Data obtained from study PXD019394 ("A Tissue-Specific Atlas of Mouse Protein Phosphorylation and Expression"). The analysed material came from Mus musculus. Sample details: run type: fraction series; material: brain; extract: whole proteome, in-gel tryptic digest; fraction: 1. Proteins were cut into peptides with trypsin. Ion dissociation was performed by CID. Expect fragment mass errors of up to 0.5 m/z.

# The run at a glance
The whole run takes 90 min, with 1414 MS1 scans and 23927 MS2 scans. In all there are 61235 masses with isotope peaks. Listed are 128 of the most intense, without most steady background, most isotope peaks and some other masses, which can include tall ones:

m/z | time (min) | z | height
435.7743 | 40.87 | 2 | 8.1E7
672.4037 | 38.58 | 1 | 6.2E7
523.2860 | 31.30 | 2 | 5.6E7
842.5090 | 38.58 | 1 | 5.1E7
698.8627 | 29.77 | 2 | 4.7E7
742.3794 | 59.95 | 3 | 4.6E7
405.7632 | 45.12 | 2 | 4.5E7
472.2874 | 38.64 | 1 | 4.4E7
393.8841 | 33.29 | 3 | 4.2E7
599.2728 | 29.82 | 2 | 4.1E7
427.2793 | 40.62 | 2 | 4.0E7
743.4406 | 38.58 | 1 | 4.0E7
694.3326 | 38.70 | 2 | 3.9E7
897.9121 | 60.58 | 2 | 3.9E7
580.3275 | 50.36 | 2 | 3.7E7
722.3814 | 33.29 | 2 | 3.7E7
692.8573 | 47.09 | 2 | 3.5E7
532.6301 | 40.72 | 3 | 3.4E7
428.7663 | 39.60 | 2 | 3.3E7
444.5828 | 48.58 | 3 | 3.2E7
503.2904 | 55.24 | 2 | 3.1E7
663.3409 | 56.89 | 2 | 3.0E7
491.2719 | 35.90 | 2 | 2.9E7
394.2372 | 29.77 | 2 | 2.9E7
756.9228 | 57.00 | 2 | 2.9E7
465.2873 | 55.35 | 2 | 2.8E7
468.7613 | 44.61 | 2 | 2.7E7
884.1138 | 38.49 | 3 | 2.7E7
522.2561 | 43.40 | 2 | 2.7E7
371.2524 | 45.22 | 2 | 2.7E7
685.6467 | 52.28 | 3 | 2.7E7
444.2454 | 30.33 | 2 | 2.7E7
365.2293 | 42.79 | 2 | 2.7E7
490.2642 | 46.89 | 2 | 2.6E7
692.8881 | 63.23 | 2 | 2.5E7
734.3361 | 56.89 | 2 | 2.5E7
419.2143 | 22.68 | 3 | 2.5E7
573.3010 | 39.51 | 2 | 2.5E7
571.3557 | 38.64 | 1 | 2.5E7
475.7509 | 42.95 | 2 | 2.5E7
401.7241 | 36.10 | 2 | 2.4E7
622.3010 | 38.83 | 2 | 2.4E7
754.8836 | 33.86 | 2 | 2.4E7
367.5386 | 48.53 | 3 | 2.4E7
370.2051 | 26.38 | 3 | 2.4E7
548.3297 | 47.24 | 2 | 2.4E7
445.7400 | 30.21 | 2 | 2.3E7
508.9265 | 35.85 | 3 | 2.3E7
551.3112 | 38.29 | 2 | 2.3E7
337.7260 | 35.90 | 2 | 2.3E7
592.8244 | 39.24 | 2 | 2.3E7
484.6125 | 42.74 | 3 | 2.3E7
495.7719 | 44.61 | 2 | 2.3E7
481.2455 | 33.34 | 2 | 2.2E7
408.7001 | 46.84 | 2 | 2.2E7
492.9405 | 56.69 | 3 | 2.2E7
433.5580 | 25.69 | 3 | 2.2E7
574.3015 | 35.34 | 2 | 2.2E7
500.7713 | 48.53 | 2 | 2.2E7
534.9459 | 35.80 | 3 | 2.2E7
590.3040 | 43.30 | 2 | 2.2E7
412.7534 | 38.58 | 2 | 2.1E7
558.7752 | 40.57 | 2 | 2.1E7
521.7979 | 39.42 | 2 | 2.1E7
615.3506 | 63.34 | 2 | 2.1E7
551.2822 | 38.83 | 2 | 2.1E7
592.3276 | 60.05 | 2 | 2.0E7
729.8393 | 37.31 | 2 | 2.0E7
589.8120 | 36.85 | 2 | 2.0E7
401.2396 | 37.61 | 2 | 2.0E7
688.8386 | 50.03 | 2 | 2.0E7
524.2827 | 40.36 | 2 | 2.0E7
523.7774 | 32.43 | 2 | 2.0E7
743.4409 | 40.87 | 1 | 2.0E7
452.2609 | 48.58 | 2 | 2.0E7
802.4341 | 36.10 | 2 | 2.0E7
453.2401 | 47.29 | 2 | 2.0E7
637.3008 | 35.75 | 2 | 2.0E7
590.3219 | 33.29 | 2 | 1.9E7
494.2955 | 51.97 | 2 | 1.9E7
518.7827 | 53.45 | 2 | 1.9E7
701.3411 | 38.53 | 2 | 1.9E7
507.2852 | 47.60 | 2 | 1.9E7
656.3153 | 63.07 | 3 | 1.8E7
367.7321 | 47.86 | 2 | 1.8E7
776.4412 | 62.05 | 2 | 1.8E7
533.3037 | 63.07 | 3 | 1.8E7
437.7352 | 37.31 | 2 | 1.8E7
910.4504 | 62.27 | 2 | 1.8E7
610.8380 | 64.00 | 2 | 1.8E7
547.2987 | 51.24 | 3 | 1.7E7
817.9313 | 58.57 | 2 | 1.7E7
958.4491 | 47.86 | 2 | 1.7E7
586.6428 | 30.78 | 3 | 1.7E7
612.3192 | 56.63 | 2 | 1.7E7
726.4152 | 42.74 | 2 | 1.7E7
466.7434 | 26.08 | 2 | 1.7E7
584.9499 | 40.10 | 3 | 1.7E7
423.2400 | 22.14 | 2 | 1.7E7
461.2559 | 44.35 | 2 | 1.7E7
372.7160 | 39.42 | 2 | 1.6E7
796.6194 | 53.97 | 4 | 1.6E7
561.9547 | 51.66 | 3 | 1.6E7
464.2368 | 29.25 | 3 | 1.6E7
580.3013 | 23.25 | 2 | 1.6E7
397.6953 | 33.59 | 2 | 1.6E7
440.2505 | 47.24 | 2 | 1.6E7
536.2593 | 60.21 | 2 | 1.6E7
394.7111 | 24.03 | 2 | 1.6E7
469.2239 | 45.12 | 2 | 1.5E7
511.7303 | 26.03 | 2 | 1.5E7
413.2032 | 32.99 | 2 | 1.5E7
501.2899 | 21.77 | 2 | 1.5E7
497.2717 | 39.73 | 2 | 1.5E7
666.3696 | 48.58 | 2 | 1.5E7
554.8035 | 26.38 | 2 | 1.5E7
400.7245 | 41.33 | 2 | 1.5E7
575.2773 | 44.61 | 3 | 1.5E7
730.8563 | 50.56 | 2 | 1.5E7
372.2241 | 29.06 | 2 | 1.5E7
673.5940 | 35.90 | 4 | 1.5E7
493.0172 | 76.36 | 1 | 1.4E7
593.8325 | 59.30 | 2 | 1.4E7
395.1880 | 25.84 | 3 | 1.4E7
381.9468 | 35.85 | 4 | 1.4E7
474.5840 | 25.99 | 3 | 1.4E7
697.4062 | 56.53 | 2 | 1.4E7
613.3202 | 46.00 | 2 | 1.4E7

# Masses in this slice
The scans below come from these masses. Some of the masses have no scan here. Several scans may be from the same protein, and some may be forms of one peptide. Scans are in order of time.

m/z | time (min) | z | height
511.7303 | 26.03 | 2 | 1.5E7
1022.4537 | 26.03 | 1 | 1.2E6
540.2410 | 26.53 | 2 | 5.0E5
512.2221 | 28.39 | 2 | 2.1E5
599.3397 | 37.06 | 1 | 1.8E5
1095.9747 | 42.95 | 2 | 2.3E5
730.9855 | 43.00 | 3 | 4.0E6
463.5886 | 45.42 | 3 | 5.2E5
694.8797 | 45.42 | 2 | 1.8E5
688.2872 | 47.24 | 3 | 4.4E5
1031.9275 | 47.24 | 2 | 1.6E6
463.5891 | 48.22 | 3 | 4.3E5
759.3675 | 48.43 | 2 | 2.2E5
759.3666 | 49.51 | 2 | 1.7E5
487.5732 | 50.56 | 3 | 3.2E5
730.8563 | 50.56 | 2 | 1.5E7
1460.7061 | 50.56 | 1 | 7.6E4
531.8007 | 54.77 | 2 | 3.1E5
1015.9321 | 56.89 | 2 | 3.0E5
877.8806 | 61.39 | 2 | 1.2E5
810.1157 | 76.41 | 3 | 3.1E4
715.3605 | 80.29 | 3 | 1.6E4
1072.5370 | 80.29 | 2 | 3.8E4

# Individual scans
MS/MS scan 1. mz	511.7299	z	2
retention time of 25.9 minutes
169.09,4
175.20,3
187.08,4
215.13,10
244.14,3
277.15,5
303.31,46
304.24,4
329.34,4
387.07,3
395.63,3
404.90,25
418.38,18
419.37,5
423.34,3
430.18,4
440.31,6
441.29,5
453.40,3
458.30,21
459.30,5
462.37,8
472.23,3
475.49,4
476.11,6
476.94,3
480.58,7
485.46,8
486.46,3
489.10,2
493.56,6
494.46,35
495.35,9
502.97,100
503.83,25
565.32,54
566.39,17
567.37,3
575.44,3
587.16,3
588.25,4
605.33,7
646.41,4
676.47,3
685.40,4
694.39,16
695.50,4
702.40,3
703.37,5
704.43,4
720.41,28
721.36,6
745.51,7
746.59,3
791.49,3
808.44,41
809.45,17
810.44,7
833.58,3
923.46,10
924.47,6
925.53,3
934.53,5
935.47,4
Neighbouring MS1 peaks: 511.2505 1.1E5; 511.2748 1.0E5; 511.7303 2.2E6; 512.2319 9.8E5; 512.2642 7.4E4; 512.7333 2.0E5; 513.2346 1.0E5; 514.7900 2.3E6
Ranking: {"VDNEFDQR": "99%"}
Source protein: Cytoplasmic dynein 1 heavy chain 1 (Dync1h1, Q9JHU4)
Marked peaks:
169.09,4 "?"
175.20,3 "y1"
187.08,4 "?"
215.13,10 "b2"
244.14,3 "?"
277.15,5 "?"
303.31,46 "y2"
304.24,4 "?"
329.34,4 "b3"
387.07,3 "?"
395.63,3 "?"
404.90,25 "y6++"
418.38,18 "y3"
419.37,5 "y3 isotope"
423.34,3 "?"
430.18,4 "?"
440.31,6 "b4-H2O"
441.29,5 "?"
453.40,3 "?"
458.30,21 "b4"
459.30,5 "b4 isotope"
462.37,8 "y7++"
472.23,3 "?"
475.49,4 "?"
476.11,6 "?"
476.94,3 "?"
480.58,7 "?"
485.46,8 "?"
486.46,3 "?"
489.10,2 "?"
493.56,6 "?"
494.46,35 "?"
495.35,9 "?"
502.97,100 "precursor-H2O++"
503.83,25 "?"
565.32,54 "y4"
566.39,17 "y4 isotope"
567.37,3 "?"
575.44,3 "?"
587.16,3 "?"
588.25,4 "b5-NH3"
605.33,7 "b5"
646.41,4 "?"
676.47,3 "y5-H2O"
685.40,4 "?"
694.39,16 "y5"
695.50,4 "y5 isotope"
702.40,3 "b6-H2O"
703.37,5 "b6-NH3"
704.43,4 "?"
720.41,28 "b6"
721.36,6 "b6 isotope"
745.51,7 "?"
746.59,3 "?"
791.49,3 "y6-NH3"
808.44,41 "y6"
809.45,17 "y6 isotope"
810.44,7 "?"
833.58,3 "?"
923.46,10 "y7"
924.47,6 "y7 isotope"
925.53,3 "?"
934.53,5 "?"
935.47,4 "?"

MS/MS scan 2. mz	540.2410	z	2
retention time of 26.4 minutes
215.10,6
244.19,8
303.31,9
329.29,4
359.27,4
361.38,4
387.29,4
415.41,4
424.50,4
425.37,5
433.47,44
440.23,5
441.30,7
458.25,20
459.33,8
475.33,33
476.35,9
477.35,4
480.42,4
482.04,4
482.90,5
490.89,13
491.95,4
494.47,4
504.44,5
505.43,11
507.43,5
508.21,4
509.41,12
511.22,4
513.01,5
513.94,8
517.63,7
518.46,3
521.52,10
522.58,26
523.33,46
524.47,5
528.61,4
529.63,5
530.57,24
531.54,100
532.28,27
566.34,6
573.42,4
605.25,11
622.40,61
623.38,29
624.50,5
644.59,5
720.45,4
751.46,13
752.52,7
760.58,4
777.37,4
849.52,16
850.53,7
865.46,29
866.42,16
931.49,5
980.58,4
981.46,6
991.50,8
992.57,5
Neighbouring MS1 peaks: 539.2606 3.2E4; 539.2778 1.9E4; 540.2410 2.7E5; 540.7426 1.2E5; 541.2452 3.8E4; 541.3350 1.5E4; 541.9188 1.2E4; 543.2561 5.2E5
Against scan 1, this peptide measures about 57.02 Da heavier. Shared peaks include scan 1's b2, b3, b4, b5 and y2. Moved by the same mass: that scan's b6 to 777.37, y3 to 475.33, y4 to 622.40, y5 to 751.46, y6 to 865.46.
Ranking: {"VDNEFD[+57.0215]QR": "75%"}
Source protein: Cytoplasmic dynein 1 heavy chain 1 (Dync1h1, Q9JHU4), if the peptide is right
Marked peaks:
215.10,6 "b2"
244.19,8 "?"
303.31,9 "y2"
329.29,4 "b3"
359.27,4 "?"
361.38,4 "?"
387.29,4 "?"
415.41,4 "?"
424.50,4 "?"
425.37,5 "?"
433.47,44 "y6++"
440.23,5 "b4-H2O"
441.30,7 "b4-NH3"
458.25,20 "b4"
459.33,8 "b4 isotope"
475.33,33 "y3"
476.35,9 "y3 isotope"
477.35,4 "?"
480.42,4 "?"
482.04,4 "?"
482.90,5 "?"
490.89,13 "y7++"
491.95,4 "?"
494.47,4 "?"
504.44,5 "?"
505.43,11 "?"
507.43,5 "?"
508.21,4 "?"
509.41,12 "?"
511.22,4 "?"
513.01,5 "?"
513.94,8 "?"
517.63,7 "?"
518.46,3 "?"
521.52,10 "?"
522.58,26 "?"
523.33,46 "?"
524.47,5 "?"
528.61,4 "?"
529.63,5 "?"
530.57,24 "?"
531.54,100 "precursor-H2O++"
532.28,27 "?"
566.34,6 "?"
573.42,4 "?"
605.25,11 "b5"
622.40,61 "y4"
623.38,29 "y4 isotope"
624.50,5 "?"
644.59,5 "?"
720.45,4 "?"
751.46,13 "y5"
752.52,7 "y5 isotope"
760.58,4 "?"
777.37,4 "b6"
849.52,16 "?"
850.53,7 "?"
865.46,29 "y6"
866.42,16 "y6 isotope"
931.49,5 "?"
980.58,4 "y7"
981.46,6 "?"
991.50,8 "?"
992.57,5 "?"

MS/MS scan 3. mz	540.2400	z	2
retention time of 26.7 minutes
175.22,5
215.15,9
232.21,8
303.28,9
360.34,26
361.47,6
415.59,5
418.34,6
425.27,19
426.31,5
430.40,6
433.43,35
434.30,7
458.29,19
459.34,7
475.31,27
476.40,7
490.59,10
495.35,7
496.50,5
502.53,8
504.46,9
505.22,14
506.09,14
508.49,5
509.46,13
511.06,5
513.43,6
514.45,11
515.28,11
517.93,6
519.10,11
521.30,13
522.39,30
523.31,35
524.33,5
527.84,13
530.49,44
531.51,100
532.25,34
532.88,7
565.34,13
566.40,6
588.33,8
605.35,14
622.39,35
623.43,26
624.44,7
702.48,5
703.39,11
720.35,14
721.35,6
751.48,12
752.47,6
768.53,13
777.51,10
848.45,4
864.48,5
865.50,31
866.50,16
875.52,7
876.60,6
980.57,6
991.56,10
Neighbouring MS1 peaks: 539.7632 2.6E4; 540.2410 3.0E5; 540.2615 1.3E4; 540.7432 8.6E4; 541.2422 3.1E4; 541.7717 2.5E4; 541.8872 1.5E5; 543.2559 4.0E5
Ranking: {"VDNEFD[+57.0215]QR": "35%"}
Source protein: Cytoplasmic dynein 1 heavy chain 1 (Dync1h1, Q9JHU4), if the peptide is right
Marked peaks:
175.22,5 "y1"
215.15,9 "b2"
232.21,8 "?"
303.28,9 "y2"
360.34,26 "?"
361.47,6 "?"
415.59,5 "?"
418.34,6 "?"
425.27,19 "?"
426.31,5 "?"
430.40,6 "?"
433.43,35 "y6++"
434.30,7 "?"
458.29,19 "b4"
459.34,7 "b4 isotope"
475.31,27 "y3"
476.40,7 "y3 isotope"
490.59,10 "?"
495.35,7 "?"
496.50,5 "?"
502.53,8 "?"
504.46,9 "?"
505.22,14 "?"
506.09,14 "?"
508.49,5 "?"
509.46,13 "?"
511.06,5 "?"
513.43,6 "?"
514.45,11 "?"
515.28,11 "?"
517.93,6 "?"
519.10,11 "?"
521.30,13 "?"
522.39,30 "?"
523.31,35 "?"
524.33,5 "?"
527.84,13 "?"
530.49,44 "?"
531.51,100 "precursor-H2O++"
532.25,34 "?"
532.88,7 "?"
565.34,13 "?"
566.40,6 "?"
588.33,8 "b5-NH3"
605.35,14 "b5"
622.39,35 "y4"
623.43,26 "?"
624.44,7 "?"
702.48,5 "?"
703.39,11 "?"
720.35,14 "?"
721.35,6 "?"
751.48,12 "y5"
752.47,6 "y5 isotope"
768.53,13 "?"
777.51,10 "b6"
848.45,4 "y6-NH3"
864.48,5 "?"
865.50,31 "y6"
866.50,16 "y6 isotope"
875.52,7 "?"
876.60,6 "?"
980.57,6 "y7"
991.56,10 "?"

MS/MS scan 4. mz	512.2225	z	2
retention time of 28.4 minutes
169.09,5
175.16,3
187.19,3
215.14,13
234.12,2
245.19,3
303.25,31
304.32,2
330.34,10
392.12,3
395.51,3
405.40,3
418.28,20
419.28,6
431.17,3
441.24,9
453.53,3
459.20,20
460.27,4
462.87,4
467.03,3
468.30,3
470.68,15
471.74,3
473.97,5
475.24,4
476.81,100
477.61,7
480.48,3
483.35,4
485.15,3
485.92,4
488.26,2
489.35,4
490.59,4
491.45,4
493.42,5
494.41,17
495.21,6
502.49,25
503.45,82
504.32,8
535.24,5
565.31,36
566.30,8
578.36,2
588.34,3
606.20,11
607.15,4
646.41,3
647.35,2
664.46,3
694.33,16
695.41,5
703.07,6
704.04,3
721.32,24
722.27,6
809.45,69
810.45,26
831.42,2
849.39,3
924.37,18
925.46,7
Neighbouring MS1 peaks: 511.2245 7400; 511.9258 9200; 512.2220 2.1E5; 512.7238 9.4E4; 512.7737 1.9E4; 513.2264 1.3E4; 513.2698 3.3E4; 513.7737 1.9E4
Relative to scan 1, this peptide measures about 0.99 Da heavier. The peaks in common include that scan's b2, y1, y2, y3, y4 and y5.
Ranking: {"VDN[+0.9840]EFDQR": "99%"}
Source protein: Cytoplasmic dynein 1 heavy chain 1 (Dync1h1, Q9JHU4)
Marked peaks:
169.09,5 "?"
175.16,3 "y1"
187.19,3 "a2"
215.14,13 "b2"
234.12,2 "?"
245.19,3 "?"
303.25,31 "y2"
304.32,2 "?"
330.34,10 "b3"
392.12,3 "?"
395.51,3 "?"
405.40,3 "?"
418.28,20 "y3"
419.28,6 "y3 isotope"
431.17,3 "a4"
441.24,9 "b4-H2O"
453.53,3 "?"
459.20,20 "b4"
460.27,4 "b4 isotope"
462.87,4 "?"
467.03,3 "?"
468.30,3 "?"
470.68,15 "?"
471.74,3 "?"
473.97,5 "?"
475.24,4 "?"
476.81,100 "?"
477.61,7 "?"
480.48,3 "?"
483.35,4 "?"
485.15,3 "?"
485.92,4 "?"
488.26,2 "?"
489.35,4 "?"
490.59,4 "?"
491.45,4 "?"
493.42,5 "?"
494.41,17 "?"
495.21,6 "?"
502.49,25 "?"
503.45,82 "precursor-H2O++"
504.32,8 "?"
535.24,5 "?"
565.31,36 "y4"
566.30,8 "y4 isotope"
578.36,2 "?"
588.34,3 "b5-H2O"
606.20,11 "b5"
607.15,4 "b5 isotope"
646.41,3 "?"
647.35,2 "?"
664.46,3 "?"
694.33,16 "y5"
695.41,5 "y5 isotope"
703.07,6 "?"
704.04,3 "?"
721.32,24 "b6"
722.27,6 "b6 isotope"
809.45,69 "y6"
810.45,26 "y6 isotope"
831.42,2 "b7-H2O"
849.39,3 "b7"
924.37,18 "y7"
925.46,7 "y7 isotope"

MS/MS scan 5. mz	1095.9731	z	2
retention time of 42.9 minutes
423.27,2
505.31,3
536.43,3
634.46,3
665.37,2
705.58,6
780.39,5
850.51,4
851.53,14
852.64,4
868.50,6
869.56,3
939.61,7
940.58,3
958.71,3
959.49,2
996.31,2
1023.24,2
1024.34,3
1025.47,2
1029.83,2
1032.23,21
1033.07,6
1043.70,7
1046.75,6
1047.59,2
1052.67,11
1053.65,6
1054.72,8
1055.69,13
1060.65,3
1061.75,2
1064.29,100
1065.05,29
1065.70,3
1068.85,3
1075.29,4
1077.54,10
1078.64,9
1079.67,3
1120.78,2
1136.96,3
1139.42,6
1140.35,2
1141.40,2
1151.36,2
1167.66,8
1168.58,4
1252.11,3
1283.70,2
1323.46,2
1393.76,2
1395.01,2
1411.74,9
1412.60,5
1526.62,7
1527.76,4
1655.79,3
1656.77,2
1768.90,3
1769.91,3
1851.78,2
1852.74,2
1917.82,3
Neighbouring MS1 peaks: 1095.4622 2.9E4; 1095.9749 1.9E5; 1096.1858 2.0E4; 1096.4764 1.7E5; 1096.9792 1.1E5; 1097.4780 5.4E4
Ranking: {"M[+15.9949]QM[+15.9949]LEDEDDLAYAETEKK": "99%"}
Source protein: Cytoplasmic dynein 1 heavy chain 1 (Dync1h1, Q9JHU4)
Marked peaks:
423.27,2 "b3"
505.31,3 "y4"
536.43,3 "b4"
634.46,3 "y5"
665.37,2 "b5"
705.58,6 "y6"
780.39,5 "b6"
850.51,4 "y7-H2O"
851.53,14 "y7-NH3"
852.64,4 "y7-NH3 isotope"
868.50,6 "y7"
869.56,3 "y7 isotope"
939.61,7 "y8"
940.58,3 "y8 isotope"
958.71,3 "?"
959.49,2 "?"
996.31,2 "?"
1023.24,2 "?"
1024.34,3 "b8"
1025.47,2 "b8 isotope"
1029.83,2 "?"
1032.23,21 "?"
1033.07,6 "?"
1043.70,7 "?"
1046.75,6 "?"
1047.59,2 "?"
1052.67,11 "y9"
1053.65,6 "y9 isotope"
1054.72,8 "?"
1055.69,13 "?"
1060.65,3 "?"
1061.75,2 "?"
1064.29,100 "?"
1065.05,29 "?"
1065.70,3 "?"
1068.85,3 "?"
1075.29,4 "?"
1077.54,10 "?"
1078.64,9 "?"
1079.67,3 "?"
1120.78,2 "?"
1136.96,3 "?"
1139.42,6 "b9"
1140.35,2 "b9 isotope"
1141.40,2 "?"
1151.36,2 "?"
1167.66,8 "y10"
1168.58,4 "y10 isotope"
1252.11,3 "?"
1283.70,2 "?"
1323.46,2 "b11"
1393.76,2 "y12-H2O"
1395.01,2 "?"
1411.74,9 "y12"
1412.60,5 "y12 isotope"
1526.62,7 "?"
1527.76,4 "?"
1655.79,3 "y14"
1656.77,2 "y14 isotope"
1768.90,3 "y15"
1769.91,3 "?"
1851.78,2 "?"
1852.74,2 "?"
1917.82,3 "?"

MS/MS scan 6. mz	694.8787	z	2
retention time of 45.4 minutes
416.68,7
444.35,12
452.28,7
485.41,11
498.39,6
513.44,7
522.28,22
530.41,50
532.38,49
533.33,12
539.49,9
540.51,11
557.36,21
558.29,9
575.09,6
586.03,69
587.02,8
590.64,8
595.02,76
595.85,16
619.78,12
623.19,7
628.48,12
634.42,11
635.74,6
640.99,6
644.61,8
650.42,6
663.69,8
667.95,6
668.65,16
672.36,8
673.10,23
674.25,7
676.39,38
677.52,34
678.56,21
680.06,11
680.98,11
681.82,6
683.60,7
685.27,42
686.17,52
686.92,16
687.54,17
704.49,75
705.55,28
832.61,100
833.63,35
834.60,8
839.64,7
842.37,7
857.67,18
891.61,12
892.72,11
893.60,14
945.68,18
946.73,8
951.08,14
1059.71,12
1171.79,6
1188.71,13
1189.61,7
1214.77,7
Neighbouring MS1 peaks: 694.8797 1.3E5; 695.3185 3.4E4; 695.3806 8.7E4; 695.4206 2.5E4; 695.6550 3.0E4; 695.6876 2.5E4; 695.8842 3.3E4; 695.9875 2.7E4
Ranking: {"TVENIKD[+57.0215]PLFR": "90%"}
Source protein: Cytoplasmic dynein 1 heavy chain 1 (Dync1h1, Q9JHU4)
Marked peaks:
416.68,7 "?"
444.35,12 "b4"
452.28,7 "?"
485.41,11 "?"
498.39,6 "?"
513.44,7 "?"
522.28,22 "?"
530.41,50 "y8++"
532.38,49 "y4"
533.33,12 "y4 isotope"
539.49,9 "?"
540.51,11 "?"
557.36,21 "b5"
558.29,9 "b5 isotope"
575.09,6 "?"
586.03,69 "?"
587.02,8 "?"
590.64,8 "?"
595.02,76 "y9++"
595.85,16 "?"
619.78,12 "?"
623.19,7 "?"
628.48,12 "?"
634.42,11 "?"
635.74,6 "?"
640.99,6 "?"
644.61,8 "y10++"
650.42,6 "?"
663.69,8 "?"
667.95,6 "?"
668.65,16 "?"
672.36,8 "?"
673.10,23 "?"
674.25,7 "?"
676.39,38 "?"
677.52,34 "?"
678.56,21 "?"
680.06,11 "?"
680.98,11 "?"
681.82,6 "?"
683.60,7 "?"
685.27,42 "?"
686.17,52 "precursor-H2O++"
686.92,16 "?"
687.54,17 "?"
704.49,75 "y5"
705.55,28 "y5 isotope"
832.61,100 "y6"
833.63,35 "y6 isotope"
834.60,8 "?"
839.64,7 "b7-H2O"
842.37,7 "?"
857.67,18 "b7"
891.61,12 "?"
892.72,11 "?"
893.60,14 "?"
945.68,18 "y7"
946.73,8 "y7 isotope"
951.08,14 "?"
1059.71,12 "y8"
1171.79,6 "y9-NH3"
1188.71,13 "y9"
1189.61,7 "y9 isotope"
1214.77,7 "b10"

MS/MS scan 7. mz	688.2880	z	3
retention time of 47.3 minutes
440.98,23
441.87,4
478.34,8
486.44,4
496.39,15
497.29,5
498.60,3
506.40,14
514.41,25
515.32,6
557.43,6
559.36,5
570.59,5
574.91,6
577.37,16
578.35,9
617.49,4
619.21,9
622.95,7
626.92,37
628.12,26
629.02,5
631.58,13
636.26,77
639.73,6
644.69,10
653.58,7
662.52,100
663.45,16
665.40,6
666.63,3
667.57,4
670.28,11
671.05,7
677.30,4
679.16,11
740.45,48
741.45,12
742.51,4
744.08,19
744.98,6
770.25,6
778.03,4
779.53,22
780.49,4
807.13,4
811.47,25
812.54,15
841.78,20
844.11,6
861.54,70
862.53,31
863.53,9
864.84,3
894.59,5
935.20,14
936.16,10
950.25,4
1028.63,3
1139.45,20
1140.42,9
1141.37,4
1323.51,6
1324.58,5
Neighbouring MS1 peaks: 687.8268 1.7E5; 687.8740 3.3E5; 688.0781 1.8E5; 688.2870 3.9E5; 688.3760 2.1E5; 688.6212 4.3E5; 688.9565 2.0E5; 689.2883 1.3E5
Against scan 5, this peptide measures about 128.09 Da lighter. Recurring here: scan 5's b5, b9 and b11. Moved by the same mass: that scan's y5 to 506.40 (y4 here), y6 to 577.37 (y5 here), y7 to 740.45 (y6 here), y8 to 811.47 (y7 here).
Ranking: {"M[+15.9949]QM[+15.9949]LEDEDDLAYAETEK": "90%"}
Source protein: Cytoplasmic dynein 1 heavy chain 1 (Dync1h1, Q9JHU4)
Marked peaks:
440.98,23 "?"
441.87,4 "?"
478.34,8 "?"
486.44,4 "?"
496.39,15 "?"
497.29,5 "?"
498.60,3 "?"
506.40,14 "y4"
514.41,25 "?"
515.32,6 "?"
557.43,6 "?"
559.36,5 "y5-H2O"
570.59,5 "?"
574.91,6 "?"
577.37,16 "y5"
578.35,9 "?"
617.49,4 "?"
619.21,9 "?"
622.95,7 "?"
626.92,37 "b10++"
628.12,26 "?"
629.02,5 "?"
631.58,13 "?"
636.26,77 "?"
639.73,6 "?"
644.69,10 "?"
653.58,7 "?"
662.52,100 "b11++"
663.45,16 "?"
665.40,6 "b5"
666.63,3 "?"
667.57,4 "?"
670.28,11 "?"
671.05,7 "?"
677.30,4 "?"
679.16,11 "?"
740.45,48 "y6"
741.45,12 "y6 isotope"
742.51,4 "?"
744.08,19 "b12++"
744.98,6 "?"
770.25,6 "?"
778.03,4 "?"
779.53,22 "b13++"
780.49,4 "?"
807.13,4 "?"
811.47,25 "y7"
812.54,15 "y7 isotope"
841.78,20 "?"
844.11,6 "b14++"
861.54,70 "?"
862.53,31 "?"
863.53,9 "?"
864.84,3 "?"
894.59,5 "?"
935.20,14 "?"
936.16,10 "?"
950.25,4 "?"
1028.63,3 "?"
1139.45,20 "b9"
1140.42,9 "b9 isotope"
1141.37,4 "?"
1323.51,6 "b11"
1324.58,5 "b11 isotope"

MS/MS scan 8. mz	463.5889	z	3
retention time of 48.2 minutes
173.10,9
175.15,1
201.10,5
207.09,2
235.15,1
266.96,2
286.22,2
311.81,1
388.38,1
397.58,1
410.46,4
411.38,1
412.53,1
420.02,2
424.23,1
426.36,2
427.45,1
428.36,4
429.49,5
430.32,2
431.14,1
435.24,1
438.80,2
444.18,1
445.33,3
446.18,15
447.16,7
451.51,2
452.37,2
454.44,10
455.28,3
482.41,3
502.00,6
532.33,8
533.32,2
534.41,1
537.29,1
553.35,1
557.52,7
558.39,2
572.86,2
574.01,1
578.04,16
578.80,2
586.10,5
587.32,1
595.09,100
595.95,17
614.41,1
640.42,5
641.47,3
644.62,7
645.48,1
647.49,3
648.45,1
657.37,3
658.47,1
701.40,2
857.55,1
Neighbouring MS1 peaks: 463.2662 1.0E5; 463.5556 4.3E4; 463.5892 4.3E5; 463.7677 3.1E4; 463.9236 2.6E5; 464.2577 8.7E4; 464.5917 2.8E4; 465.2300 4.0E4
Ranking: {"TVE[+57.0215]NIKDPLFR": "35%", "TVENIK[+57.0215]DPLFR": "25%", "TVENIKD[+57.0215]PLFR": "10%"}
The peaks do not settle the modification site.
Source protein: Cytoplasmic dynein 1 heavy chain 1 (Dync1h1, Q9JHU4), if the peptide is right
Marked peaks (first sequence):
173.10,9 "a2"
175.15,1 "?"
201.10,5 "b2"
207.09,2 "?"
235.15,1 "?"
266.96,2 "?"
286.22,2 "?"
311.81,1 "?"
388.38,1 "?"
397.58,1 "?"
410.46,4 "?"
411.38,1 "?"
412.53,1 "?"
420.02,2 "?"
424.23,1 "?"
426.36,2 "?"
427.45,1 "?"
428.36,4 "?"
429.49,5 "b7++"
430.32,2 "?"
431.14,1 "?"
435.24,1 "?"
438.80,2 "?"
444.18,1 "?"
445.33,3 "?"
446.18,15 "?"
447.16,7 "?"
451.51,2 "?"
452.37,2 "?"
454.44,10 "?"
455.28,3 "?"
482.41,3 "?"
502.00,6 "y8++"
532.33,8 "y4"
533.32,2 "y4 isotope"
534.41,1 "?"
537.29,1 "?"
553.35,1 "?"
557.52,7 "?"
558.39,2 "?"
572.86,2 "?"
574.01,1 "?"
578.04,16 "?"
578.80,2 "?"
586.10,5 "?"
587.32,1 "?"
595.09,100 "y9++"
595.95,17 "?"
614.41,1 "?"
640.42,5 "?"
641.47,3 "?"
644.62,7 "y10++"
645.48,1 "?"
647.49,3 "y5"
648.45,1 "y5 isotope"
657.37,3 "?"
658.47,1 "?"
701.40,2 "?"
857.55,1 "?"

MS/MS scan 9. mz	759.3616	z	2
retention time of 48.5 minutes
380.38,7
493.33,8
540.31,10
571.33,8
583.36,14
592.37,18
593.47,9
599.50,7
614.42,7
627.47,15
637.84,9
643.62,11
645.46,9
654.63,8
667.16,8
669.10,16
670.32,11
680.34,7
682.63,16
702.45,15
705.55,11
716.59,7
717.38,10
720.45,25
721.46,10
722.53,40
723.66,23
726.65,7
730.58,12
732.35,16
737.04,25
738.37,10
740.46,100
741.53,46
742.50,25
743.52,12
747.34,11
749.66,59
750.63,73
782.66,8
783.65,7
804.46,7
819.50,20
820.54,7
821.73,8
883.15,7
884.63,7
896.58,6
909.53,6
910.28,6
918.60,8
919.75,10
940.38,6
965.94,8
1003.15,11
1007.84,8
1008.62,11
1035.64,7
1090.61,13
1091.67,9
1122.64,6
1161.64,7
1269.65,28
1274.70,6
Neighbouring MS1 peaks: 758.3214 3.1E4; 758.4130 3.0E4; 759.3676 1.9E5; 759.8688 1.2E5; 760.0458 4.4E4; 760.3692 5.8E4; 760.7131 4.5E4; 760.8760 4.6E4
Ranking: {"QDLAD[+57.0215]VVQVC[+57.0215]EGK": "90%"}
Source protein: Cytoplasmic dynein 1 heavy chain 1 (Dync1h1, Q9JHU4)
Marked peaks:
380.38,7 "?"
493.33,8 "y4"
540.31,10 "?"
571.33,8 "?"
583.36,14 "b5-NH3"
592.37,18 "y5"
593.47,9 "y5 isotope"
599.50,7 "?"
614.42,7 "?"
627.47,15 "?"
637.84,9 "y11++"
643.62,11 "?"
645.46,9 "?"
654.63,8 "?"
667.16,8 "?"
669.10,16 "?"
670.32,11 "?"
680.34,7 "?"
682.63,16 "?"
702.45,15 "y6-H2O"
705.55,11 "?"
716.59,7 "?"
717.38,10 "?"
720.45,25 "y6"
721.46,10 "y6 isotope"
722.53,40 "?"
723.66,23 "?"
726.65,7 "?"
730.58,12 "?"
732.35,16 "?"
737.04,25 "?"
738.37,10 "?"
740.46,100 "?"
741.53,46 "?"
742.50,25 "?"
743.52,12 "?"
747.34,11 "?"
749.66,59 "?"
750.63,73 "precursor-H2O++"
782.66,8 "?"
783.65,7 "?"
804.46,7 "?"
819.50,20 "y7"
820.54,7 "y7 isotope"
821.73,8 "?"
883.15,7 "?"
884.63,7 "?"
896.58,6 "?"
909.53,6 "b8-NH3"
910.28,6 "?"
918.60,8 "y8"
919.75,10 "?"
940.38,6 "?"
965.94,8 "?"
1003.15,11 "?"
1007.84,8 "?"
1008.62,11 "b9-NH3"
1035.64,7 "?"
1090.61,13 "y9"
1091.67,9 "y9 isotope"
1122.64,6 "?"
1161.64,7 "y10"
1269.65,28 "?"
1274.70,6 "y11"

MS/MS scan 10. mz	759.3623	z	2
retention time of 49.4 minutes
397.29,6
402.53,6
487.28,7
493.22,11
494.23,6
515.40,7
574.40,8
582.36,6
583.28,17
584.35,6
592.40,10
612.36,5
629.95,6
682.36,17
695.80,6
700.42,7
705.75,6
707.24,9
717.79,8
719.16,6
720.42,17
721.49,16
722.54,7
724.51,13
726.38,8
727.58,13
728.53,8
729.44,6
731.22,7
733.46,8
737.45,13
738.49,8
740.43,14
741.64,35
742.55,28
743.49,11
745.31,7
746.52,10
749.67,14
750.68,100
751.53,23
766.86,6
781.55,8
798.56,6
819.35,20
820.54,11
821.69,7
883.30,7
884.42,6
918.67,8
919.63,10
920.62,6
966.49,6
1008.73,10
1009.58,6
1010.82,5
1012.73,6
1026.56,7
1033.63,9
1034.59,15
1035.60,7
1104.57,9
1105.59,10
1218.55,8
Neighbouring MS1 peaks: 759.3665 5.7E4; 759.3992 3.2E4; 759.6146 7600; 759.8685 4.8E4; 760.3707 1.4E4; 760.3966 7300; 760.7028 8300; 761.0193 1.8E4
Same precursor as scan 9. A modification may sit on another residue here, which would move the fragments between the two sites. The peaks in common include scan 9's y4, y5, y6, y7 and y8.
Ranking: {"QD[+57.0215]LADVVQVC[+57.0215]EGK": "55%", "[+57.0215]-QDLADVVQVC[+57.0215]EGK": "20%"}
The peaks do not settle the modification site.
Source protein: Cytoplasmic dynein 1 heavy chain 1 (Dync1h1, Q9JHU4), if the peptide is right
Marked peaks (first sequence):
397.29,6 "b3-NH3"
402.53,6 "?"
487.28,7 "?"
493.22,11 "y4"
494.23,6 "?"
515.40,7 "?"
574.40,8 "y5-H2O"
582.36,6 "b5-H2O"
583.28,17 "b5-NH3"
584.35,6 "b5-NH3 isotope"
592.40,10 "y5"
612.36,5 "?"
629.95,6 "?"
682.36,17 "b6-NH3"
695.80,6 "?"
700.42,7 "?"
705.75,6 "?"
707.24,9 "?"
717.79,8 "?"
719.16,6 "?"
720.42,17 "y6"
721.49,16 "?"
722.54,7 "?"
724.51,13 "?"
726.38,8 "?"
727.58,13 "?"
728.53,8 "?"
729.44,6 "?"
731.22,7 "?"
733.46,8 "?"
737.45,13 "?"
738.49,8 "?"
740.43,14 "?"
741.64,35 "?"
742.55,28 "?"
743.49,11 "?"
745.31,7 "?"
746.52,10 "?"
749.67,14 "?"
750.68,100 "precursor-H2O++"
751.53,23 "?"
766.86,6 "?"
781.55,8 "b7-NH3"
798.56,6 "b7"
819.35,20 "y7"
820.54,11 "y7 isotope"
821.69,7 "?"
883.30,7 "?"
884.42,6 "?"
918.67,8 "y8"
919.63,10 "?"
920.62,6 "?"
966.49,6 "?"
1008.73,10 "?"
1009.58,6 "?"
1010.82,5 "?"
1012.73,6 "?"
1026.56,7 "?"
1033.63,9 "y9"
1034.59,15 "?"
1035.60,7 "?"
1104.57,9 "y10"
1105.59,10 "?"
1218.55,8 "?"

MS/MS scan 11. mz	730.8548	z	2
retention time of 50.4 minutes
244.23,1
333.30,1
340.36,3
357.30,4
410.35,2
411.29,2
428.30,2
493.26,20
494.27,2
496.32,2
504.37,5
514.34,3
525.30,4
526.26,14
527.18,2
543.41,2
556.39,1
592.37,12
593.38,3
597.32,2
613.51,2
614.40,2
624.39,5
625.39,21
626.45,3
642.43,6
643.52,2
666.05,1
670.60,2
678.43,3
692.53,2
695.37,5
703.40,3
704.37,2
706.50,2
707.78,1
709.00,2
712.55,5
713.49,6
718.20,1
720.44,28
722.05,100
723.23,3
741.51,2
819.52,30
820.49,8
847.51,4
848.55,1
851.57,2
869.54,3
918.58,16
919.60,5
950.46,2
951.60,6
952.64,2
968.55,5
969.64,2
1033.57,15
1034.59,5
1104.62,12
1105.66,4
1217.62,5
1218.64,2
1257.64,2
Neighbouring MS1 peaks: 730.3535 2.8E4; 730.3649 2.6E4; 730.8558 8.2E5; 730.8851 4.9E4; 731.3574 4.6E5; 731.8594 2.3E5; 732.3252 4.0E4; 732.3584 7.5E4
Compared with scan 9, the neutral mass is about 57.01 Da lighter. Recurring here: scan 9's y4, y5, y6, y7 and y8. Shifted by that mass: scan 9's y9 to 1033.57, y10 to 1104.62, y11 to 1217.62.
Ranking: {"QDLADVVQVC[+57.0215]EGK": "99%"}
Source protein: Cytoplasmic dynein 1 heavy chain 1 (Dync1h1, Q9JHU4)
Marked peaks:
244.23,1 "?"
333.30,1 "y3"
340.36,3 "b3-NH3"
357.30,4 "b3"
410.35,2 "?"
411.29,2 "b4-NH3"
428.30,2 "b4"
493.26,20 "y4"
494.27,2 "y4 isotope"
496.32,2 "?"
504.37,5 "?"
514.34,3 "?"
525.30,4 "b5-H2O"
526.26,14 "b5-NH3"
527.18,2 "b5-NH3 isotope"
543.41,2 "?"
556.39,1 "?"
592.37,12 "y5"
593.38,3 "y5 isotope"
597.32,2 "?"
613.51,2 "?"
614.40,2 "?"
624.39,5 "b6-H2O"
625.39,21 "b6-NH3"
626.45,3 "b6-NH3 isotope"
642.43,6 "b6"
643.52,2 "b6 isotope"
666.05,1 "?"
670.60,2 "?"
678.43,3 "?"
692.53,2 "?"
695.37,5 "?"
703.40,3 "y6-NH3"
704.37,2 "y6-NH3 isotope"
706.50,2 "?"
707.78,1 "?"
709.00,2 "?"
712.55,5 "?"
713.49,6 "a7"
718.20,1 "?"
720.44,28 "y6"
722.05,100 "precursor-H2O++"
723.23,3 "?"
741.51,2 "?"
819.52,30 "y7"
820.49,8 "y7 isotope"
847.51,4 "?"
848.55,1 "?"
851.57,2 "?"
869.54,3 "b8"
918.58,16 "y8"
919.60,5 "y8 isotope"
950.46,2 "?"
951.60,6 "b9-NH3"
952.64,2 "b9-NH3 isotope"
968.55,5 "b9"
969.64,2 "b9 isotope"
1033.57,15 "y9"
1034.59,5 "y9 isotope"
1104.62,12 "y10"
1105.66,4 "y10 isotope"
1217.62,5 "y11"
1218.64,2 "y11 isotope"
1257.64,2 "b11"

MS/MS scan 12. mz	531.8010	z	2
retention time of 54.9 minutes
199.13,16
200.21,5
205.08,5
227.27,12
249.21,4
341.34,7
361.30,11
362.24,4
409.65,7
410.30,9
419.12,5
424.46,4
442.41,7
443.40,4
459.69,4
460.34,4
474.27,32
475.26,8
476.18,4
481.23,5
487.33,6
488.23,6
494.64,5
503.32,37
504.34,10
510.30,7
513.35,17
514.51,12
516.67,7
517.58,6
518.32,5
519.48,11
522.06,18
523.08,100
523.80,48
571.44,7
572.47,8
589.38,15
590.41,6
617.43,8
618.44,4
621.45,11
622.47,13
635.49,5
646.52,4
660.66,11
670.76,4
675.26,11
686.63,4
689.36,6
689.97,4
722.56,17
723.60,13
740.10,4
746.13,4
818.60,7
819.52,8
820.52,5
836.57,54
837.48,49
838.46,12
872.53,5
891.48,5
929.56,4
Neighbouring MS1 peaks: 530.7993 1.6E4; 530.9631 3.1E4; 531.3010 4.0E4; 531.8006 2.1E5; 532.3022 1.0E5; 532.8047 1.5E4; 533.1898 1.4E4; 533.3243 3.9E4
Ranking: {"LLNTFLE[+57.0215]R": "75%"}
Source protein: Cytoplasmic dynein 1 heavy chain 1 (Dync1h1, Q9JHU4), if the peptide is right
Marked peaks:
199.13,16 "?"
200.21,5 "?"
205.08,5 "?"
227.27,12 "b2"
249.21,4 "?"
341.34,7 "b3"
361.30,11 "y2"
362.24,4 "y2 isotope"
409.65,7 "?"
410.30,9 "?"
419.12,5 "?"
424.46,4 "?"
442.41,7 "b4"
443.40,4 "?"
459.69,4 "?"
460.34,4 "?"
474.27,32 "y3"
475.26,8 "y3 isotope"
476.18,4 "?"
481.23,5 "?"
487.33,6 "?"
488.23,6 "?"
494.64,5 "?"
503.32,37 "?"
504.34,10 "?"
510.30,7 "?"
513.35,17 "?"
514.51,12 "?"
516.67,7 "?"
517.58,6 "?"
518.32,5 "?"
519.48,11 "?"
522.06,18 "?"
523.08,100 "precursor-H2O++"
523.80,48 "?"
571.44,7 "b5-H2O"
572.47,8 "b5-NH3"
589.38,15 "b5"
590.41,6 "b5 isotope"
617.43,8 "?"
618.44,4 "?"
621.45,11 "y4"
622.47,13 "?"
635.49,5 "?"
646.52,4 "?"
660.66,11 "?"
670.76,4 "?"
675.26,11 "?"
686.63,4 "?"
689.36,6 "?"
689.97,4 "?"
722.56,17 "y5"
723.60,13 "?"
740.10,4 "?"
746.13,4 "?"
818.60,7 "y6-H2O"
819.52,8 "y6-NH3"
820.52,5 "y6-NH3 isotope"
836.57,54 "y6"
837.48,49 "?"
838.46,12 "?"
872.53,5 "?"
891.48,5 "?"
929.56,4 "?"

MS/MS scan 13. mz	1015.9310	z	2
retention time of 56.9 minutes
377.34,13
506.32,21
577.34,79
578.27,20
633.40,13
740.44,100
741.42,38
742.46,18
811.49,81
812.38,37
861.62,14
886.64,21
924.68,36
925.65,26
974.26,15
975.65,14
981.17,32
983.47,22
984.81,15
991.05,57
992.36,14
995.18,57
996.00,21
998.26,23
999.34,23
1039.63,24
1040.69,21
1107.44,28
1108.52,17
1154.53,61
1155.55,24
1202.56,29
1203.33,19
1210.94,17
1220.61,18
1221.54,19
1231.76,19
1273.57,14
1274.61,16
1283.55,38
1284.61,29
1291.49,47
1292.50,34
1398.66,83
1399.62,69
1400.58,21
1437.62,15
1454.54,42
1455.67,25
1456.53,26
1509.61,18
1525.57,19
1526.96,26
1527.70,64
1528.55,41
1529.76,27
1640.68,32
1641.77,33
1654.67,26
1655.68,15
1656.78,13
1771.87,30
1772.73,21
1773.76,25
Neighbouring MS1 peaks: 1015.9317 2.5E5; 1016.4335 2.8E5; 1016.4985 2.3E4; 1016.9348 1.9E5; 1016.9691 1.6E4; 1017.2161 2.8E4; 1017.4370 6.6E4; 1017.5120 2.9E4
Relative to scan 7, the neutral mass is about 31.99 Da lighter. Shared peaks include that scan's y4, y5, y6 and y7. Shifted by that mass: scan 7's b5 to 633.40, b9 to 1107.44, b11 to 1291.49.
Ranking: {"MQMLEDEDDLAYAETEK": "99%"}
Source protein: Cytoplasmic dynein 1 heavy chain 1 (Dync1h1, Q9JHU4)
Marked peaks:
377.34,13 "y3"
506.32,21 "y4"
577.34,79 "y5"
578.27,20 "y5 isotope"
633.40,13 "b5"
740.44,100 "y6"
741.42,38 "y6 isotope"
742.46,18 "?"
811.49,81 "y7"
812.38,37 "y7 isotope"
861.62,14 "?"
886.64,21 "y15++"
924.68,36 "y8"
925.65,26 "y8 isotope"
974.26,15 "?"
975.65,14 "?"
981.17,32 "?"
983.47,22 "?"
984.81,15 "?"
991.05,57 "?"
992.36,14 "b8"
995.18,57 "?"
996.00,21 "?"
998.26,23 "?"
999.34,23 "?"
1039.63,24 "y9"
1040.69,21 "?"
1107.44,28 "b9"
1108.52,17 "b9 isotope"
1154.53,61 "y10"
1155.55,24 "y10 isotope"
1202.56,29 "b10-H2O"
1203.33,19 "?"
1210.94,17 "?"
1220.61,18 "b10"
1221.54,19 "?"
1231.76,19 "?"
1273.57,14 "b11-H2O"
1274.61,16 "b11-NH3"
1283.55,38 "y11"
1284.61,29 "y11 isotope"
1291.49,47 "b11"
1292.50,34 "b11 isotope"
1398.66,83 "y12"
1399.62,69 "y12 isotope"
1400.58,21 "?"
1437.62,15 "b12-NH3"
1454.54,42 "b12"
1455.67,25 "b12 isotope"
1456.53,26 "?"
1509.61,18 "y13-H2O"
1525.57,19 "b13"
1526.96,26 "?"
1527.70,64 "y13"
1528.55,41 "y13 isotope"
1529.76,27 "?"
1640.68,32 "y14"
1641.77,33 "y14 isotope"
1654.67,26 "b14"
1655.68,15 "b14 isotope"
1656.78,13 "?"
1771.87,30 "y15"
1772.73,21 "y15 isotope"
1773.76,25 "?"

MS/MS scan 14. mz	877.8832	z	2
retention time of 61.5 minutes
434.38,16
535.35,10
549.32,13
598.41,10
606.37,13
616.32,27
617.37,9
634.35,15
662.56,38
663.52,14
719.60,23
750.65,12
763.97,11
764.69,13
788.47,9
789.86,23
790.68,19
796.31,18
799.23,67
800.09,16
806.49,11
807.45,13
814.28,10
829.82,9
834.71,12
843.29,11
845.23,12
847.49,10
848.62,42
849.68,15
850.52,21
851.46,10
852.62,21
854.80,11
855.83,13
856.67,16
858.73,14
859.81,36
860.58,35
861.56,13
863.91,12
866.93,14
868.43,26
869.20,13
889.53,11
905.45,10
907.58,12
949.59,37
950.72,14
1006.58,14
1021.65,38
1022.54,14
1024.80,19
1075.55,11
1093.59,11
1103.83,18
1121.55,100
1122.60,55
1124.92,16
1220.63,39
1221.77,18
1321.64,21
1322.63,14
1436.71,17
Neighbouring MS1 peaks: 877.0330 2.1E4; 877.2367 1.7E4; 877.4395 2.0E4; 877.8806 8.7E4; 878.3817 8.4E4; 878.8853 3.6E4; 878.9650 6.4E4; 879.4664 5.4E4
Ranking: unidentified

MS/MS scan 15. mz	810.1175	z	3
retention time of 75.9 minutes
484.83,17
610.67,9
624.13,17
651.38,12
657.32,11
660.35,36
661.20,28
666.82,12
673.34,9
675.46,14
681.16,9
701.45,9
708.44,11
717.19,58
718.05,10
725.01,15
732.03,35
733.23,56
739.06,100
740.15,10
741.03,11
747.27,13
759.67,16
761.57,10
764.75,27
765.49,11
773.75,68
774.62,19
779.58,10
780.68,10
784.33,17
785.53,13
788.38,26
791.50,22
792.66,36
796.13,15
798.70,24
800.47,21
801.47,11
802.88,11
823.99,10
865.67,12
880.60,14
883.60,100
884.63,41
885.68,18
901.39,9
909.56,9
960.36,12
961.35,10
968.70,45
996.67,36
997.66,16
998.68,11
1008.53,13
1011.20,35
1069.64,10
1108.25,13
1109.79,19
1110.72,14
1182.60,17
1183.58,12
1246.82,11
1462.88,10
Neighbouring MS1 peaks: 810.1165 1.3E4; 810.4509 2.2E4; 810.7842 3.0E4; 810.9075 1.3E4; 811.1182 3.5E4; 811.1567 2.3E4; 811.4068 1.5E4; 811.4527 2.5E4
Ranking: {"TLH[+57.0215]TTASNWLHLIPQTLSPLK": "30%", "[+57.0215]-TLHTTASNWLHLIPQTLSPLK": "5%"}
The peaks do not settle the modification site.
Source protein: Cytoplasmic dynein 1 heavy chain 1 (Dync1h1, Q9JHU4), if the peptide is right
Marked peaks (first sequence):
484.83,17 "?"
610.67,9 "?"
624.13,17 "y11++"
651.38,12 "b11-H2O++"
657.32,11 "?"
660.35,36 "b11++"
661.20,28 "?"
666.82,12 "?"
673.34,9 "?"
675.46,14 "?"
681.16,9 "?"
701.45,9 "?"
708.44,11 "?"
717.19,58 "b12++"
718.05,10 "?"
725.01,15 "?"
732.03,35 "?"
733.23,56 "?"
739.06,100 "y19+++"
740.15,10 "?"
741.03,11 "?"
747.27,13 "?"
759.67,16 "?"
761.57,10 "?"
764.75,27 "?"
765.49,11 "?"
773.75,68 "y13++ or b13++"
774.62,19 "?"
779.58,10 "?"
780.68,10 "?"
784.33,17 "?"
785.53,13 "?"
788.38,26 "?"
791.50,22 "?"
792.66,36 "?"
796.13,15 "?"
798.70,24 "?"
800.47,21 "?"
801.47,11 "?"
802.88,11 "?"
823.99,10 "?"
865.67,12 "?"
880.60,14 "?"
883.60,100 "y8"
884.63,41 "y8 isotope"
885.68,18 "?"
901.39,9 "?"
909.56,9 "y16++"
960.36,12 "y17++"
961.35,10 "?"
968.70,45 "?"
996.67,36 "y9"
997.66,16 "y9 isotope"
998.68,11 "?"
1008.53,13 "?"
1011.20,35 "?"
1069.64,10 "b9"
1108.25,13 "?"
1109.79,19 "y10"
1110.72,14 "y10 isotope"
1182.60,17 "b10"
1183.58,12 "b10 isotope"
1246.82,11 "y11"
1462.88,10 "?"

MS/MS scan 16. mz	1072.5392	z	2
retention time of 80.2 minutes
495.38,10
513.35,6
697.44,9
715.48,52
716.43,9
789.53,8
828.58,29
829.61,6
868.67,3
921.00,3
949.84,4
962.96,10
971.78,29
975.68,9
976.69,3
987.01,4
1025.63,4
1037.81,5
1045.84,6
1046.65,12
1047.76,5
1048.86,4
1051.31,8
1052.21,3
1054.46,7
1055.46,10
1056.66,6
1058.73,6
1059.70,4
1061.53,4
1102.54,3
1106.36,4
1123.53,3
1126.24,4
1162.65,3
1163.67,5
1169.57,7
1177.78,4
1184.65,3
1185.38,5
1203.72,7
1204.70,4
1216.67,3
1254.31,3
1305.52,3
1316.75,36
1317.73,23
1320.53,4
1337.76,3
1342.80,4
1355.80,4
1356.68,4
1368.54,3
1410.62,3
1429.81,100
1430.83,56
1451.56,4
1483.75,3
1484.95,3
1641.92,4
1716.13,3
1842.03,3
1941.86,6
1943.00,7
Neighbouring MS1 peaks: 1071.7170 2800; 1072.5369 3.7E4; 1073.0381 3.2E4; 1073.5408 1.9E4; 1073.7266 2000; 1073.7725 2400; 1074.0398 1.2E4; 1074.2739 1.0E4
Ranking: {"REEFVQWVELLPDAQTPS": "99%"}
Source protein: Cytoplasmic dynein 1 heavy chain 1 (Dync1h1, Q9JHU4)
Marked peaks:
495.38,10 "?"
513.35,6 "?"
697.44,9 "y7-H2O"
715.48,52 "y7"
716.43,9 "y7 isotope"
789.53,8 "b6"
828.58,29 "y8"
829.61,6 "y8 isotope"
868.67,3 "?"
921.00,3 "?"
949.84,4 "?"
962.96,10 "?"
971.78,29 "b16++"
975.68,9 "b7"
976.69,3 "b7 isotope"
987.01,4 "?"
1025.63,4 "?"
1037.81,5 "?"
1045.84,6 "?"
1046.65,12 "a8"
1047.76,5 "?"
1048.86,4 "?"
1051.31,8 "?"
1052.21,3 "?"
1054.46,7 "?"
1055.46,10 "?"
1056.66,6 "?"
1058.73,6 "?"
1059.70,4 "?"
1061.53,4 "?"
1102.54,3 "?"
1106.36,4 "?"
1123.53,3 "?"
1126.24,4 "?"
1162.65,3 "?"
1163.67,5 "?"
1169.57,7 "?"
1177.78,4 "?"
1184.65,3 "?"
1185.38,5 "?"
1203.72,7 "b9"
1204.70,4 "b9 isotope"
1216.67,3 "?"
1254.31,3 "?"
1305.52,3 "?"
1316.75,36 "b10"
1317.73,23 "b10 isotope"
1320.53,4 "?"
1337.76,3 "y12-H2O"
1342.80,4 "?"
1355.80,4 "y12"
1356.68,4 "y12 isotope"
1368.54,3 "?"
1410.62,3 "?"
1429.81,100 "b11"
1430.83,56 "b11 isotope"
1451.56,4 "?"
1483.75,3 "?"
1484.95,3 "?"
1641.92,4 "b13"
1716.13,3 "?"
1842.03,3 "y16-NH3"
1941.86,6 "?"
1943.00,7 "?"

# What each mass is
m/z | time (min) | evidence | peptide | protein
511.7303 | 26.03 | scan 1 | VDNEFDQR | Dync1h1
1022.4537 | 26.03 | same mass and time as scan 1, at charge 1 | VDNEFDQR | Dync1h1
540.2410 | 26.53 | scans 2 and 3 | VDNEFD[+57.0215]QR (uncertain) | Dync1h1, if the peptide is right
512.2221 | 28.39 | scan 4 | VDN[+0.9840]EFDQR | Dync1h1
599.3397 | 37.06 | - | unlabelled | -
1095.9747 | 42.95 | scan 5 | M[+15.9949]QM[+15.9949]LEDEDDLAYAETEKK | Dync1h1
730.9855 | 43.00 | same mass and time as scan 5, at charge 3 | M[+15.9949]QM[+15.9949]LEDEDDLAYAETEKK | Dync1h1
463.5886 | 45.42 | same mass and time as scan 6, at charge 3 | TVENIKD[+57.0215]PLFR | Dync1h1
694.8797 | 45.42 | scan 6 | TVENIKD[+57.0215]PLFR | Dync1h1
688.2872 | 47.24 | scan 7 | M[+15.9949]QM[+15.9949]LEDEDDLAYAETEK | Dync1h1
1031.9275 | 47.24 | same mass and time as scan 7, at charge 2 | M[+15.9949]QM[+15.9949]LEDEDDLAYAETEK | Dync1h1
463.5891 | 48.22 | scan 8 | TVE[+57.0215]NIKDPLFR (only a guess) | Dync1h1, if the peptide is right
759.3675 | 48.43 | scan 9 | QDLAD[+57.0215]VVQVC[+57.0215]EGK | Dync1h1
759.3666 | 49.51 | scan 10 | QD[+57.0215]LADVVQVC[+57.0215]EGK (uncertain) | Dync1h1, if the peptide is right
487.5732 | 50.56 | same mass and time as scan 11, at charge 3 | QDLADVVQVC[+57.0215]EGK | Dync1h1
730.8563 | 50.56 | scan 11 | QDLADVVQVC[+57.0215]EGK | Dync1h1
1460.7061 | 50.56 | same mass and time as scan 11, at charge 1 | QDLADVVQVC[+57.0215]EGK | Dync1h1
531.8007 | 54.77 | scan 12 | LLNTFLE[+57.0215]R (uncertain) | Dync1h1, if the peptide is right
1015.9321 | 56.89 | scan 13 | MQMLEDEDDLAYAETEK | Dync1h1
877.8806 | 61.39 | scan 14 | unlabelled | -
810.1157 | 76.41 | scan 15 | TLH[+57.0215]TTASNWLHLIPQTLSPLK (only a guess) | Dync1h1, if the peptide is right
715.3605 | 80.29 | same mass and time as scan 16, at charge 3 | REEFVQWVELLPDAQTPS | Dync1h1
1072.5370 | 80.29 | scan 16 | REEFVQWVELLPDAQTPS | Dync1h1

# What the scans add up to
- Scans 1, 4, 5, 6, 7, 9, 11, 13 and 16: 6 peptides of Cytoplasmic dynein 1 heavy chain 1 (Dync1h1, Q9JHU4). These scans cover residues 4254-4261, 4300-4317, 4344-4361, 4399-4409 and 4427-4439 of its 4644 residues. Scans 2, 3, 8, 10, 12 and 15 may belong here too.